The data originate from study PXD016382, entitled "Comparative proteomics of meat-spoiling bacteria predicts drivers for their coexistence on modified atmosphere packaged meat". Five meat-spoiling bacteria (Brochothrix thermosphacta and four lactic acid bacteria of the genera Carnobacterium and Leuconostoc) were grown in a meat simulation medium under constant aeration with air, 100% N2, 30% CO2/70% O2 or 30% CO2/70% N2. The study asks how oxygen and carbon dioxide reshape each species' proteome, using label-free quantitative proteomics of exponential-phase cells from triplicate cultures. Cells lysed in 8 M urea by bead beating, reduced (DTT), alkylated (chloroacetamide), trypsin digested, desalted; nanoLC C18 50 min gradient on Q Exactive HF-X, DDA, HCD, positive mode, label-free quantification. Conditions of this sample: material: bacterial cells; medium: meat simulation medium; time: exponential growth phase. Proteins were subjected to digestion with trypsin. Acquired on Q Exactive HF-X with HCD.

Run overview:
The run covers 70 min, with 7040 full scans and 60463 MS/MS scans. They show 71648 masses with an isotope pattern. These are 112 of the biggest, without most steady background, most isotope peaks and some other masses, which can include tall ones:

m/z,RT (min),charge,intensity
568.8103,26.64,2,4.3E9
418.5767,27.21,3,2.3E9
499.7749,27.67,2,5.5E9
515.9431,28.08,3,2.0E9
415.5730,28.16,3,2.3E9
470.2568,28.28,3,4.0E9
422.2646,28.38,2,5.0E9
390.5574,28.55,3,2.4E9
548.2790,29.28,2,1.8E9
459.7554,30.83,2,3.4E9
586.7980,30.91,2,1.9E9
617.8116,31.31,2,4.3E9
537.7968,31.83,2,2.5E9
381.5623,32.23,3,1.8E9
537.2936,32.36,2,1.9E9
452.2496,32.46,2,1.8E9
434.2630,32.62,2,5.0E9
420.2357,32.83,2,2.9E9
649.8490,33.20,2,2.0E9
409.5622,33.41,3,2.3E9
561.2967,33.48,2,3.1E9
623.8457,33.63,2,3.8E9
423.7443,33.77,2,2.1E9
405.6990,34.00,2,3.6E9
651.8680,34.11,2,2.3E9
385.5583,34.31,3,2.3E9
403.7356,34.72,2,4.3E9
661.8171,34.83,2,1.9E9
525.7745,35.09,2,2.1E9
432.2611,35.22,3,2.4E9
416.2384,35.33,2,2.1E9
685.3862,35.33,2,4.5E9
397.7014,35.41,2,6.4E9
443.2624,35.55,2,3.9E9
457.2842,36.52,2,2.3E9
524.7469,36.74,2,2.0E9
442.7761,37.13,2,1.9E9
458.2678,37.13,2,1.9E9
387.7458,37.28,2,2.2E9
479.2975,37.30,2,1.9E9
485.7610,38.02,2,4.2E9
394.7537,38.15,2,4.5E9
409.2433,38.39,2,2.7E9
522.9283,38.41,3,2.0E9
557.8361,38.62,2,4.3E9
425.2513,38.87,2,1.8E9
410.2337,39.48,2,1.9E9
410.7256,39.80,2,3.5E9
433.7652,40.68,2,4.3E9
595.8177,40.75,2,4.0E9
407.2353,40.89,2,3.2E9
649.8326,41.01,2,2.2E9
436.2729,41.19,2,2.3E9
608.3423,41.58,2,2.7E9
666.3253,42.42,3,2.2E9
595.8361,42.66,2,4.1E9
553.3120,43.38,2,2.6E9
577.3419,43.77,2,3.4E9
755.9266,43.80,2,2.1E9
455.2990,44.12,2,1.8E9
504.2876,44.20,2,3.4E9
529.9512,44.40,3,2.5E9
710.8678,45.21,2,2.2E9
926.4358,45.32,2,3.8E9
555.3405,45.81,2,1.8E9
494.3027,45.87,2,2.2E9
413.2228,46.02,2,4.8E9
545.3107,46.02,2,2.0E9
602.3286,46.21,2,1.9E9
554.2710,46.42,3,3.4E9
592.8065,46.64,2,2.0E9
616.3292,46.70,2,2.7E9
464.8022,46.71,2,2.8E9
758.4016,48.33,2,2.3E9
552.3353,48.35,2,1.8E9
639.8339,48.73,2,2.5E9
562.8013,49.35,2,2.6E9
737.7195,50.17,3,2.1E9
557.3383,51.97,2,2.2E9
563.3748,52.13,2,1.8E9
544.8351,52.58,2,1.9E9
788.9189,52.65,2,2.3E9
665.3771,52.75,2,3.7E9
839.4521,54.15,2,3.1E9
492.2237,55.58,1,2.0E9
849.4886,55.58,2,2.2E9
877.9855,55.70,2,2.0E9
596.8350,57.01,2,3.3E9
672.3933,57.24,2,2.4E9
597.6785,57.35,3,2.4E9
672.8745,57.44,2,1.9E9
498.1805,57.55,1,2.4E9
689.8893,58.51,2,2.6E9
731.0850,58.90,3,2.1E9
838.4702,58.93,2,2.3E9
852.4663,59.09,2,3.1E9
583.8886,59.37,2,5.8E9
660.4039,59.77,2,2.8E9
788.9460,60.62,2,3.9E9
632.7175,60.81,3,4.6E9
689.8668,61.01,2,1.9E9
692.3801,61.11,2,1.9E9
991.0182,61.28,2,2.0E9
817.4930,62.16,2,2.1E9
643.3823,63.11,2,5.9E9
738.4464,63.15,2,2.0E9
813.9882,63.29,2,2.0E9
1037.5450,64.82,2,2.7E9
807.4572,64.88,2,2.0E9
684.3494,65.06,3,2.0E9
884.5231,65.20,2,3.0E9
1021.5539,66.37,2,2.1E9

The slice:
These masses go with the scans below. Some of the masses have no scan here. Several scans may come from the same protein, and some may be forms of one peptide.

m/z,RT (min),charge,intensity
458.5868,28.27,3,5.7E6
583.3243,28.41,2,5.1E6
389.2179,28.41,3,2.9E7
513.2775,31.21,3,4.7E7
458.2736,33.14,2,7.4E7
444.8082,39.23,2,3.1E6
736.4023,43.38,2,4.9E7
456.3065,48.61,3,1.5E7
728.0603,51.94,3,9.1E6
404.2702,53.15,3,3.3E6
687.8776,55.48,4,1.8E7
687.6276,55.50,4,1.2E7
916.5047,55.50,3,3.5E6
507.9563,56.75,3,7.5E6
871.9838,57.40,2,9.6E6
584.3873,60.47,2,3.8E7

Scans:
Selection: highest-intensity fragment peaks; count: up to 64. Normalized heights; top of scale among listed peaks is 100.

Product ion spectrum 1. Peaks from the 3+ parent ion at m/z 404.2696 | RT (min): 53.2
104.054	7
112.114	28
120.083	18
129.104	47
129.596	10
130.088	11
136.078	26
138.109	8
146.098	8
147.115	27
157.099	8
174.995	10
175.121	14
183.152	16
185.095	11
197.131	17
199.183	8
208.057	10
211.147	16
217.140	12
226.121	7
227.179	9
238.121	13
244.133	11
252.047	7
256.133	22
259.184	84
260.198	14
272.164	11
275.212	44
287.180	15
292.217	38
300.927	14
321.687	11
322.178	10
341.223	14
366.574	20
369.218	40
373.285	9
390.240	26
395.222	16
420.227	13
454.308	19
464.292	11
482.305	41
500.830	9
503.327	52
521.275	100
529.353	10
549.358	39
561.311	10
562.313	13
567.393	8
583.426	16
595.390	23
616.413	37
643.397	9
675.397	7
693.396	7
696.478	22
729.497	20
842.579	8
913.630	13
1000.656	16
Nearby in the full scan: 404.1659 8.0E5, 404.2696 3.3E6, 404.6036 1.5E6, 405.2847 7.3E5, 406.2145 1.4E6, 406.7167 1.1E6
Candidate peptides:
#1 LPSALLLLDKK (99%)
Explained peaks:
129.104 y1-H2O
129.596 y2-NH3++
130.088 y1-NH3
138.109 y2++
147.115 y1
183.152 a2
211.147 b2
238.121 PSA-H2O internal
256.133 PSA internal
272.164 SAL internal
275.212 y2
341.223 a4
366.574 y10+++
369.218 b4
390.240 y3
454.308 a5
464.292 b5-H2O
482.305 b5
500.830 y9++
503.327 y4
549.358 y10++
567.393 a6
595.390 b6
616.413 y5
729.497 y6
842.579 y7
1000.656 y9

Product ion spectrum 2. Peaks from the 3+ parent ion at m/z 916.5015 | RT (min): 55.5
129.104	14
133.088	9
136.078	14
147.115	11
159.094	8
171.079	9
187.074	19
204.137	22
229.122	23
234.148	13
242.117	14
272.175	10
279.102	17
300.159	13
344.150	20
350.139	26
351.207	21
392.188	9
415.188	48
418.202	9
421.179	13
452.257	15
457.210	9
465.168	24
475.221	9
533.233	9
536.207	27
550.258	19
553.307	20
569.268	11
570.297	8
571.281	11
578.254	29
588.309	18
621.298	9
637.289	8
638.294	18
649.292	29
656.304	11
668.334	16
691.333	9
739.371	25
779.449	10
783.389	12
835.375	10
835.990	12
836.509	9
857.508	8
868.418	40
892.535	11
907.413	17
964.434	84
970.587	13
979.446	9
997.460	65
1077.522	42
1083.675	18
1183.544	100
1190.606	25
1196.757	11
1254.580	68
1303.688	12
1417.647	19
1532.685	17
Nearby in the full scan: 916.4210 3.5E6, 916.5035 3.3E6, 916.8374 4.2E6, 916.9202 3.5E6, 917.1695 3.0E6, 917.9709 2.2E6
Candidate peptides:
#1 TSATNIADKKPFAVLLLGTDNDLDSK (90%)
Explained peaks:
129.104 y1-H2O
147.115 y1
171.079 b2-H2O
234.148 y2
242.117 b3-H2O
344.150 DLD internal
457.210 b5-H2O
475.221 b5
570.297 b6-H2O
571.281 b6-NH3
588.309 b6
691.333 y6
779.449 b15++
835.990 b16++
892.535 b17++
907.413 y8
964.434 y9
1077.522 y10
1190.606 y11
1303.688 y12
Further peaks fit a co-eluting peptide: ADIDYAWEEADTTFGK (2+, m/z 916.42): b2 187.074, y2 204.137, b3 300.159, y3 351.207, b4 415.188, y4 452.257, y5 553.307, b5 578.254, b6 649.292, y6 668.334, y7 739.371, b7 835.375, y8 868.418, y9 997.460, y10 1183.544, y11 1254.580, y12 1417.647, y13 1532.685

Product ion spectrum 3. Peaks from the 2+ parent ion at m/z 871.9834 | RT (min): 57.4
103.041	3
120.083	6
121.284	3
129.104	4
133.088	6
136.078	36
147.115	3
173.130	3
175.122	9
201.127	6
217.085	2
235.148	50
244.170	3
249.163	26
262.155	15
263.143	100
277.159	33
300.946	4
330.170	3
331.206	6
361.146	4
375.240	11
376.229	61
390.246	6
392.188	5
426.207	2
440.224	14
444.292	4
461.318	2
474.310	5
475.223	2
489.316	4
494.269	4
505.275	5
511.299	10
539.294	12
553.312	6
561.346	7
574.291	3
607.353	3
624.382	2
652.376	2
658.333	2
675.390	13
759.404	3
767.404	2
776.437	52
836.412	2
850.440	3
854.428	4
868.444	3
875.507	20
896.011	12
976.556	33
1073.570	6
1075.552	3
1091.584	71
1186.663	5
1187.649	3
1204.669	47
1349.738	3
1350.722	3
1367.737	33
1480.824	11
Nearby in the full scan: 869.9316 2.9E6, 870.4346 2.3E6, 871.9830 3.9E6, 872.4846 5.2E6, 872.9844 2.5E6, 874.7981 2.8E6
Candidate peptides:
#1 VYLYLDTVTNSVISR (99%)
Explained peaks:
136.078 immonium Y
173.130 TV-CO internal
175.122 y1
201.127 TV internal
217.085 DT internal
235.148 a2
249.163 YL-CO internal
262.155 y2
263.143 b2
277.159 YL internal
330.170 LDT internal
375.240 y3
376.229 b3
390.246 LYL internal
392.188 YLD internal
440.224 YLY internal
474.310 y4
505.275 LYLD internal
511.299 a4
539.294 b4
553.312 YLYL internal
561.346 y5
624.382 a5
652.376 b5
675.390 y6
759.404 y7-NH3
767.404 b6
776.437 y7
850.440 b7-H2O
875.507 y8
976.556 y9
1073.570 y10-H2O
1091.584 y10
1186.663 y11-H2O
1187.649 y11-NH3
1204.669 y11
1350.722 b12-H2O
1367.737 y12
1480.824 y13

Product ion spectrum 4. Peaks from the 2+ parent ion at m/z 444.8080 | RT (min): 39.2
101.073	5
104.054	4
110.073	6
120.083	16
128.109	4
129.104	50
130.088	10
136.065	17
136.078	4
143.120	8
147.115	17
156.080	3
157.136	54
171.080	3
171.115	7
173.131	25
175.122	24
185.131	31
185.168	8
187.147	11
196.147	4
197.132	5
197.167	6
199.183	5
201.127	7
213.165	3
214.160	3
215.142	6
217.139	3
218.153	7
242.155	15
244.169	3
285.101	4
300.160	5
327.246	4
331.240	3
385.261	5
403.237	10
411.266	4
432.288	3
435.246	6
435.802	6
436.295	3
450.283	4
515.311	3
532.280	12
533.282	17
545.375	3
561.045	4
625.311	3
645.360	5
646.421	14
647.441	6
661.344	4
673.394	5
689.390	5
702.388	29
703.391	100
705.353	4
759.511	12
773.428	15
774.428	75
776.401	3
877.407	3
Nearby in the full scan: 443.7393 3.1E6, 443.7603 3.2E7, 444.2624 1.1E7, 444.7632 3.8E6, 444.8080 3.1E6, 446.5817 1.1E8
Candidate peptides:
#1 KLTLTLAK picked at isotope +1 (90%)
Explained peaks:
129.104 y1-H2O
130.088 y1-NH3
147.115 y1
201.127 y2-NH3
218.153 y2
331.240 y3
432.288 y4
545.375 y5
646.421 y6
759.511 y7

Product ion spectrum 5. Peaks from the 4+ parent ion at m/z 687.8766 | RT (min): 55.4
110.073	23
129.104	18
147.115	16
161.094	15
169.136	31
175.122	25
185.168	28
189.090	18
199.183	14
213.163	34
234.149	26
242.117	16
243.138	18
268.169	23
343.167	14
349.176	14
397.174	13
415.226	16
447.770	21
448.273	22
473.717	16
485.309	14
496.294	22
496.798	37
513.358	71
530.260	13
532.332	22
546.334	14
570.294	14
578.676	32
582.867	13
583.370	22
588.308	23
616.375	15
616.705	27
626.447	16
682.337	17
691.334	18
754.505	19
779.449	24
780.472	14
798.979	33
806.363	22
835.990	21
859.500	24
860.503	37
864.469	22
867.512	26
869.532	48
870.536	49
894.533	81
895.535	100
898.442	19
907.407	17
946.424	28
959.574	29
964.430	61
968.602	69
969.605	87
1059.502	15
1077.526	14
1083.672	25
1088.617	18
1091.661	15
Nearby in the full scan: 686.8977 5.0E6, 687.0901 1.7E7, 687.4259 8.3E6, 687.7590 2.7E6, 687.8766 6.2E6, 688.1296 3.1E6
Candidate peptides:
#1 TSATNIADKKPFAVLLLGTDNDLDSK picked at isotope +1 (90%)
Explained peaks:
129.104 y1-H2O
147.115 y1
161.094 a2
189.090 b2
234.149 y2
242.117 b3-H2O
343.167 b4-H2O
349.176 y3
473.717 y9-H2O++
530.260 y10-H2O++
570.294 b6-H2O
588.308 b6
691.334 y6
779.449 b15++
806.363 y7
835.990 b16++
907.407 y8
946.424 y9-H2O
964.430 y9
1059.502 y10-H2O
1077.526 y10

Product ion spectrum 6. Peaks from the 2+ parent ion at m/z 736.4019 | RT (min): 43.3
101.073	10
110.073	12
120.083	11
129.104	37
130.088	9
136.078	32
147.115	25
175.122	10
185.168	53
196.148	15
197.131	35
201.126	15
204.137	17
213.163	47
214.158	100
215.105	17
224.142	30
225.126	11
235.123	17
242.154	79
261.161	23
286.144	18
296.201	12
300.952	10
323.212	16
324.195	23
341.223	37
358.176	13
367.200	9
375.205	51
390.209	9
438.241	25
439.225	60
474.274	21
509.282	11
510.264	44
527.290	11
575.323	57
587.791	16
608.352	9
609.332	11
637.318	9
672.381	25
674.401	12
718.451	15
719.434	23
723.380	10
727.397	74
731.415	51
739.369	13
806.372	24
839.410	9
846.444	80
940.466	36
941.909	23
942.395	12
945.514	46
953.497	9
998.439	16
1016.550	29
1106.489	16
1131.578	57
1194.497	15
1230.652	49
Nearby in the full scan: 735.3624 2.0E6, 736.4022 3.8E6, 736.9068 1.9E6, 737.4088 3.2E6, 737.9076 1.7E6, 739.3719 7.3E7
Candidate peptides:
#1 QLVDAVDGVTVNNK (99%)
Explained peaks:
101.073 a1
129.104 y1-H2O
130.088 y1-NH3
147.115 y1
185.168 LV-CO internal
201.126 VT internal
213.163 LV internal
214.158 a2
215.105 VD internal
224.142 b2-H2O
225.126 b2-NH3
242.154 b2
261.161 y2
286.144 VDA internal
323.212 b3-H2O
324.195 b3-NH3
341.223 b3
358.176 y3-NH3
375.205 y3
438.241 b4-H2O
439.225 b4-NH3
474.274 y4
509.282 b5-H2O
510.264 b5-NH3
527.290 b5
575.323 y5
608.352 b6-H2O
609.332 b6-NH3
723.380 b7-H2O
727.397 prec-H2O++
731.415 y7
846.444 y8
945.514 y9
1016.550 y10
1131.578 y11
1230.652 y12

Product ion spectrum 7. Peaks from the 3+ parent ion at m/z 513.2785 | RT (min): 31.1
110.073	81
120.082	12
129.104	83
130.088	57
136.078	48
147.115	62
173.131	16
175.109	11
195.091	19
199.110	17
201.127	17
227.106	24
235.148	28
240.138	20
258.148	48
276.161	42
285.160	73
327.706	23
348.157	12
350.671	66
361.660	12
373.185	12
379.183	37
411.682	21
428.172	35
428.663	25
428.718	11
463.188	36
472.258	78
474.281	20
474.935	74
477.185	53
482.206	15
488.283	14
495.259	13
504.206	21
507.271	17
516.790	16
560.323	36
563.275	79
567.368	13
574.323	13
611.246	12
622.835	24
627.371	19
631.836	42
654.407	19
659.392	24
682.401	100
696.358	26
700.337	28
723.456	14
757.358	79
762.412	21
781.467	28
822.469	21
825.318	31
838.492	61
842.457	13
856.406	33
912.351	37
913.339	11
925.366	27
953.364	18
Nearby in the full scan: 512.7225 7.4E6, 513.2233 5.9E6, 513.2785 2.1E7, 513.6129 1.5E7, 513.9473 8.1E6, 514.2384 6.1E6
Candidate peptides:
#1 DTRVPIVGHGTEEK (99%)
Explained peaks:
110.073 immonium H
129.104 y1-H2O
130.088 y1-NH3
147.115 y1
195.091 GH internal
258.148 y2-H2O
276.161 y2
285.160 b5++
350.671 y6++
373.185 b3
379.183 y7++
428.718 y8++
472.258 b4
474.935 y13+++
488.283 b9++
507.271 prec-H2O+++
516.790 b10++
563.275 y5
622.835 b12-H2O++
631.836 b12++
654.407 a6
682.401 b6
696.358 b13++
700.337 y6
757.358 y7
781.467 b7
838.492 b8

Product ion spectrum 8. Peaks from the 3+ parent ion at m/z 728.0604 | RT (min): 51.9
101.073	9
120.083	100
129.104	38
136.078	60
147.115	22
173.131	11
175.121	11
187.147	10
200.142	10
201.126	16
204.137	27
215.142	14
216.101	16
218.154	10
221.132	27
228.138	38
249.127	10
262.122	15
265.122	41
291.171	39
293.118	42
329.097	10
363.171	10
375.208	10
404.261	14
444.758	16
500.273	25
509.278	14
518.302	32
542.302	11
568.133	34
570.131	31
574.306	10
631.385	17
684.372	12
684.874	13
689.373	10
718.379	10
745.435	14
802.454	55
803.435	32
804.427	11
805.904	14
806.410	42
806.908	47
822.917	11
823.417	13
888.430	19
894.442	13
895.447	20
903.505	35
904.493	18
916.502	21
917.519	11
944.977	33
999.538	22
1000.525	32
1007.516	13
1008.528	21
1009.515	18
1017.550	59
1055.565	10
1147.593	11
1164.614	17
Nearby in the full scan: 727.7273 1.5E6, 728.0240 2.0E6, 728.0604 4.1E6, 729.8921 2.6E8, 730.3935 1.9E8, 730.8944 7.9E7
Candidate peptides:
#1 LNFKQDGITFNTGNINLSGK picked at isotope +1 (98%)
Explained peaks:
101.073 immonium Q
120.083 immonium F
129.104 y1-H2O
147.115 y1
173.131 LS-CO internal
187.147 IT-CO internal
200.142 a2
201.126 LS internal
204.137 y2
215.142 IT internal
216.101 NT internal
221.132 TF-CO internal
228.138 b2
249.127 TF internal
262.122 NF internal
291.171 y3
363.171 TFN internal
375.208 b3
404.261 y4
500.273 b9-H2O++
509.278 b9++
518.302 y5
574.306 b10-NH3++
631.385 y6
745.435 y7
802.454 y8
903.505 y9
916.502 b8
999.538 b9-H2O
1000.525 b9-NH3
1009.515 b19-NH3++
1017.550 b9
1147.593 b10-NH3
1164.614 b10

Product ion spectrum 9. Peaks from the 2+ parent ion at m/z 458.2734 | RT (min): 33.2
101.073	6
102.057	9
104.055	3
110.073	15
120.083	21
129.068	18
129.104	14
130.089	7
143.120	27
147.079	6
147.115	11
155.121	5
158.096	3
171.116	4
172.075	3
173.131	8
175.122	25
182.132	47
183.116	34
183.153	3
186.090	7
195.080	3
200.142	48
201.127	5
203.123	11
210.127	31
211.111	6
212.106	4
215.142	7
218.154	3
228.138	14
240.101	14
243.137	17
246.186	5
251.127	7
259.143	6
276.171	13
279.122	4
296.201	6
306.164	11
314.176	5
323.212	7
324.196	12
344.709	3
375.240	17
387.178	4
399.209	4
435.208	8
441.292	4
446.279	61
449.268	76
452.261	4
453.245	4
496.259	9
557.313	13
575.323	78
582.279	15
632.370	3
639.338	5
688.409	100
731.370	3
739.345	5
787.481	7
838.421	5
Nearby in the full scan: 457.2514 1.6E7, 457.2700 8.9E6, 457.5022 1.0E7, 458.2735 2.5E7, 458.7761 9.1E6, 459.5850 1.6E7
Candidate peptides:
#1 QVIEAVTR (99%)
Explained peaks:
101.073 a1
102.057 immonium E
143.120 AV-CO internal
158.096 y1-NH3
171.116 AV internal
173.131 VT-CO internal
175.122 y1
183.116 VT-H2O internal
200.142 a2
201.127 VT internal
210.127 b2-H2O
211.111 b2-NH3
215.142 IE-CO internal
228.138 b2
243.137 IE internal
259.143 y2-NH3
276.171 y2
314.176 IEA internal
323.212 b3-H2O
324.196 b3-NH3
344.709 y6++
375.240 y3
446.279 y4
449.268 prec-H2O++
452.261 b4-H2O
453.245 b4-NH3
557.313 y5-H2O
575.323 y5
688.409 y6
787.481 y7

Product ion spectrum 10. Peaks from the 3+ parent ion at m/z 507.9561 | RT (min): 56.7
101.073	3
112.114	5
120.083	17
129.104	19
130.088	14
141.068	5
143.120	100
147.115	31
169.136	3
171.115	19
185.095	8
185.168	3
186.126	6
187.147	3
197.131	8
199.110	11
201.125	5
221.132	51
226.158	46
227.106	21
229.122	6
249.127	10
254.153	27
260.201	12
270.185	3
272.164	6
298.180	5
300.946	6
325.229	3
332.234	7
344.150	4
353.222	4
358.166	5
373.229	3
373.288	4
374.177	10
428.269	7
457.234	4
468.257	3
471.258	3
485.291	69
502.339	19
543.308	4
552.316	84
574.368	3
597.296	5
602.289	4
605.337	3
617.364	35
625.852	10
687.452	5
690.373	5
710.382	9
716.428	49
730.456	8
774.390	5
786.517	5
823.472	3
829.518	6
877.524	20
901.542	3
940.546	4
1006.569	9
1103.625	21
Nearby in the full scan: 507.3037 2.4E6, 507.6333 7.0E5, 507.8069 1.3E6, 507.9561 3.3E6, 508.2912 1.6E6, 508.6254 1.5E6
Candidate peptides:
#1 GITFPEFIDGIGKK (99%)
Explained peaks:
120.083 immonium F
129.104 y1-H2O
130.088 y1-NH3
143.120 a2
147.115 y1
171.115 b2
186.126 GK internal
199.110 PE-CO internal
201.125 ID-CO internal
221.132 TF-CO internal
227.106 PE internal
229.122 ID internal
249.127 TF internal
254.153 b3-H2O
272.164 b3
332.234 y3
374.177 FPE internal
502.339 y5
543.308 y10-H2O++
552.316 y10++
602.289 PEFID internal
617.364 y6
625.852 y11++
730.456 y7
774.390 b7-H2O
877.524 y8
1006.569 y9
1103.625 y10

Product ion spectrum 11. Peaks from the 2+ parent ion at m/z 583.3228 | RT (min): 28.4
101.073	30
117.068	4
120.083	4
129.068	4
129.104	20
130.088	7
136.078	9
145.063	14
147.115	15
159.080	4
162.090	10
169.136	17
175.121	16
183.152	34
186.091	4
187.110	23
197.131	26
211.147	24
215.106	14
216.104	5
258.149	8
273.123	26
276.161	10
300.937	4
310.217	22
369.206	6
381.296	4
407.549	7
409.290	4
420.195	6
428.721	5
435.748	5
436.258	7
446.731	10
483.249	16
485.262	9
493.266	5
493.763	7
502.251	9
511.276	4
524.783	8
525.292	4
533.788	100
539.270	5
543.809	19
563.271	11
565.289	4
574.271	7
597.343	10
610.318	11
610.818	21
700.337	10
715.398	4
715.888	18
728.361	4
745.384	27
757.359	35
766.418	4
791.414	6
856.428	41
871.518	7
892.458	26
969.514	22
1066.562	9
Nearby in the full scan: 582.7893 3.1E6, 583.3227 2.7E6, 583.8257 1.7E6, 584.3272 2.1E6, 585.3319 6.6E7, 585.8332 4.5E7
Compared with scan 7, this peptide measures about 372.18 Da lighter. Shared peaks include scan 7's y1, y2, y5, y6, y7 and y8++. Shifted by that mass: scan 7's b6 to 310.217 (b3 here), b7 to 409.290 (b4 here).
Candidate peptides:
#1 VPIVGHGTEEK (99%)
Explained peaks:
129.104 y1-H2O
130.088 y1-NH3
147.115 y1
169.136 a2
197.131 b2
258.149 y2-H2O
276.161 y2
310.217 b3
409.290 b4
428.721 y8++
485.262 y9++
524.783 y10-H2O++
533.788 y10++
563.271 y5
700.337 y6
757.359 y7
856.428 y8
969.514 y9
1066.562 y10

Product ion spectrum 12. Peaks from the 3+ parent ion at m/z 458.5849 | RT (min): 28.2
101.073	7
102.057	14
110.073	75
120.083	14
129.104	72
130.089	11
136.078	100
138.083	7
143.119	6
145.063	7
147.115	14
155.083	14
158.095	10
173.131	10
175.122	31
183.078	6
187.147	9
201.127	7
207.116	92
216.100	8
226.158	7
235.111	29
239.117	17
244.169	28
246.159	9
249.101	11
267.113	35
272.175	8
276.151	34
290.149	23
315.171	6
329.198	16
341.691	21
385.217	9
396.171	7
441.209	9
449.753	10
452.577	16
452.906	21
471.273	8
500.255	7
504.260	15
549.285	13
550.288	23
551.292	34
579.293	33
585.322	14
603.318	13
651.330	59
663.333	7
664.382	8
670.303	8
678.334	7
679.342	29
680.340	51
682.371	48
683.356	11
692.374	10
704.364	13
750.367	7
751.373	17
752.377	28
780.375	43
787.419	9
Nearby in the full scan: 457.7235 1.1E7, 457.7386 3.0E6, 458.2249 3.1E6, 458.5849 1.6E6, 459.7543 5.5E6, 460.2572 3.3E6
Candidate peptides:
#1 GRPMHLPNAQPR (99%)
Explained peaks:
101.073 immonium Q
110.073 immonium H
158.095 y1-NH3
175.122 y1
272.175 y2
290.149 b5++
341.691 y6++
452.577 prec-H2O+++
452.906 prec-NH3+++
471.273 y4
551.292 a5
579.293 b5
585.322 y5
664.382 a6
682.371 y6
692.374 b6

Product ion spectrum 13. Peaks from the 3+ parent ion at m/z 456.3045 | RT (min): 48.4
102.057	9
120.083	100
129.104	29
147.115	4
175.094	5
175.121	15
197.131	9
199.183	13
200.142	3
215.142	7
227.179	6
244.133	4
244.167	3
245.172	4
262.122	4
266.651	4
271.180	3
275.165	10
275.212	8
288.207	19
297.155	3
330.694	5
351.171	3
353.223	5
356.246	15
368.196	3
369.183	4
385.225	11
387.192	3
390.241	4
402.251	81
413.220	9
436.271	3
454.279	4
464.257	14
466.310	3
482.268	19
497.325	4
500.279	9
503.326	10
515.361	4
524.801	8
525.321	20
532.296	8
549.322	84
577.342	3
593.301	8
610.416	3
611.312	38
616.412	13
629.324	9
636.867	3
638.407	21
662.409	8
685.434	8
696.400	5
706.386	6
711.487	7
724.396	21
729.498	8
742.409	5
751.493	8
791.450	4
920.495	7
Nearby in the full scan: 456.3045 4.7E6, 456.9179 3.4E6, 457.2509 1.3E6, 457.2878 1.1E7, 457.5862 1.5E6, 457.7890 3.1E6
Relative to scan 1, the neutral mass is about 156.10 Da heavier. Recurring here: that scan's y1, y2, y3, y4, y5 and y6. Shifted by that mass: scan 1's b4 to 525.321 (b5 here), b5 to 638.407 (b6 here), b6 to 751.493 (b7 here).
Candidate peptides:
#1 RLPSALLLLDKK (99%)
Explained peaks:
129.104 y1-H2O
147.115 y1
175.121 b3-H2O++
275.212 y2
356.246 y6-H2O++
390.241 y3
436.271 b4-H2O
497.325 a5
503.326 y4
525.321 b5
610.416 a6
616.412 y5
638.407 b6
711.487 y6-H2O
729.498 y6
751.493 b7

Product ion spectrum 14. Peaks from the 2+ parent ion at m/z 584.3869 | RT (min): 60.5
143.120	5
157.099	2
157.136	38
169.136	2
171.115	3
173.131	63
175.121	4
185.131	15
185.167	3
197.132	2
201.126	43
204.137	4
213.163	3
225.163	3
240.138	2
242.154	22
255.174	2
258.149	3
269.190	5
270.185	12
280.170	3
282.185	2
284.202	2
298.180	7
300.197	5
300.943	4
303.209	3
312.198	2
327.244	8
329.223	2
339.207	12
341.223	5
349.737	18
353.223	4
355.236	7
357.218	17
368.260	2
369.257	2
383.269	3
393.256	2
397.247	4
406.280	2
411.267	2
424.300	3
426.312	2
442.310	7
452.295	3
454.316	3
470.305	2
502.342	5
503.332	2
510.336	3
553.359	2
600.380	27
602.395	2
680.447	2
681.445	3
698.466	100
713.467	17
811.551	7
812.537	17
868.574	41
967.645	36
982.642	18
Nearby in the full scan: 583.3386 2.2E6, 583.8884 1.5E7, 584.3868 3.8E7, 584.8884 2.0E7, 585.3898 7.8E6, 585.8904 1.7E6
Candidate peptides:
#1 SIVGLPVTLLR (99%)
Explained peaks:
143.120 GL-CO internal
157.099 VG internal
169.136 PV-CO internal
171.115 GL internal
173.131 a2
175.121 y1
185.167 IV-CO internal
197.132 PV internal
201.126 b2
213.163 IV internal
270.185 IVG internal
280.170 PVT-H2O internal
282.185 b3-H2O
298.180 PVT internal
300.197 b3
329.223 a4
339.207 b4-H2O
341.223 y6-NH3++
349.737 y6++
357.218 b4
383.269 IVGL internal
406.280 y7++
411.267 LPVT internal
442.310 a5
452.295 b5-H2O
470.305 b5
502.342 y4
681.445 y6-NH3
698.466 y6
811.551 y7
868.574 y8
967.645 y9

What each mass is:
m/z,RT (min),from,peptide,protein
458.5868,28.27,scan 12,GRPMHLPNAQPR,Putative metal-dependent HD phosphohydrolase (A0A2X0QCG2)
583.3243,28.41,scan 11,VPIVGHGTEEK,LytR family transcriptional regulator (A0A1D2L3G1)
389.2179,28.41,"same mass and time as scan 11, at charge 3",VPIVGHGTEEK,LytR family transcriptional regulator (A0A1D2L3G1)
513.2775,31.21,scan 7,DTRVPIVGHGTEEK,LytR family transcriptional regulator (A0A1D2L3G1)
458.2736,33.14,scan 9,QVIEAVTR,LytR family transcriptional regulator (A0A1D2L3G1)
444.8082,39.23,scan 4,KLTLTLAK picked at isotope +1,Putative metal-dependent HD phosphohydrolase (A0A2X0QCG2)
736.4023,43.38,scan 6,QLVDAVDGVTVNNK,LytR family transcriptional regulator (A0A1D2L3G1)
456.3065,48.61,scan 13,RLPSALLLLDKK,Uncharacterized protein (A0A1D2LE98)
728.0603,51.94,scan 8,LNFKQDGITFNTGNINLSGK picked at isotope +1,LytR family transcriptional regulator (A0A1D2L3G1)
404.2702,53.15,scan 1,LPSALLLLDKK,Uncharacterized protein (A0A1D2LE98)
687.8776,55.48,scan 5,TSATNIADKKPFAVLLLGTDNDLDSK picked at isotope +1,LytR family transcriptional regulator (A0A1D2L3G1)
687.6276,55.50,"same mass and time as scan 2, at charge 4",TSATNIADKKPFAVLLLGTDNDLDSK,LytR family transcriptional regulator (A0A1D2L3G1)
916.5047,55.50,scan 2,TSATNIADKKPFAVLLLGTDNDLDSK,LytR family transcriptional regulator (A0A1D2L3G1)
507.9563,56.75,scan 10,GITFPEFIDGIGKK,Uncharacterized protein (A0A1D2LE98)
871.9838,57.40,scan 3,VYLYLDTVTNSVISR,Uncharacterized protein (A0A1D2LE98)
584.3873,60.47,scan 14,SIVGLPVTLLR,Uncharacterized protein (A0A1D2LE98)

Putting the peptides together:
- Scans 1, 3, 10, 13 and 14: 5 peptides of Uncharacterized protein (BTBSAS_10172, A0A1D2LE98). These scans cover residues 12-52 and 181-191 of its 258 residues.
- Scans 2, 5, 6, 7, 8, 9 and 11: 6 peptides of LytR family transcriptional regulator (CNY62_05840, A0A1D2L3G1). These scans cover residues 56-81, 112-125, 163-196 and 221-228 of its 318 residues.
- Scans 4 and 12: 2 peptides of Putative metal-dependent HD phosphohydrolase (BTBSAS_20056, A0A2X0QCG2). These scans cover residues 40-47 and 149-160 of its 221 residues.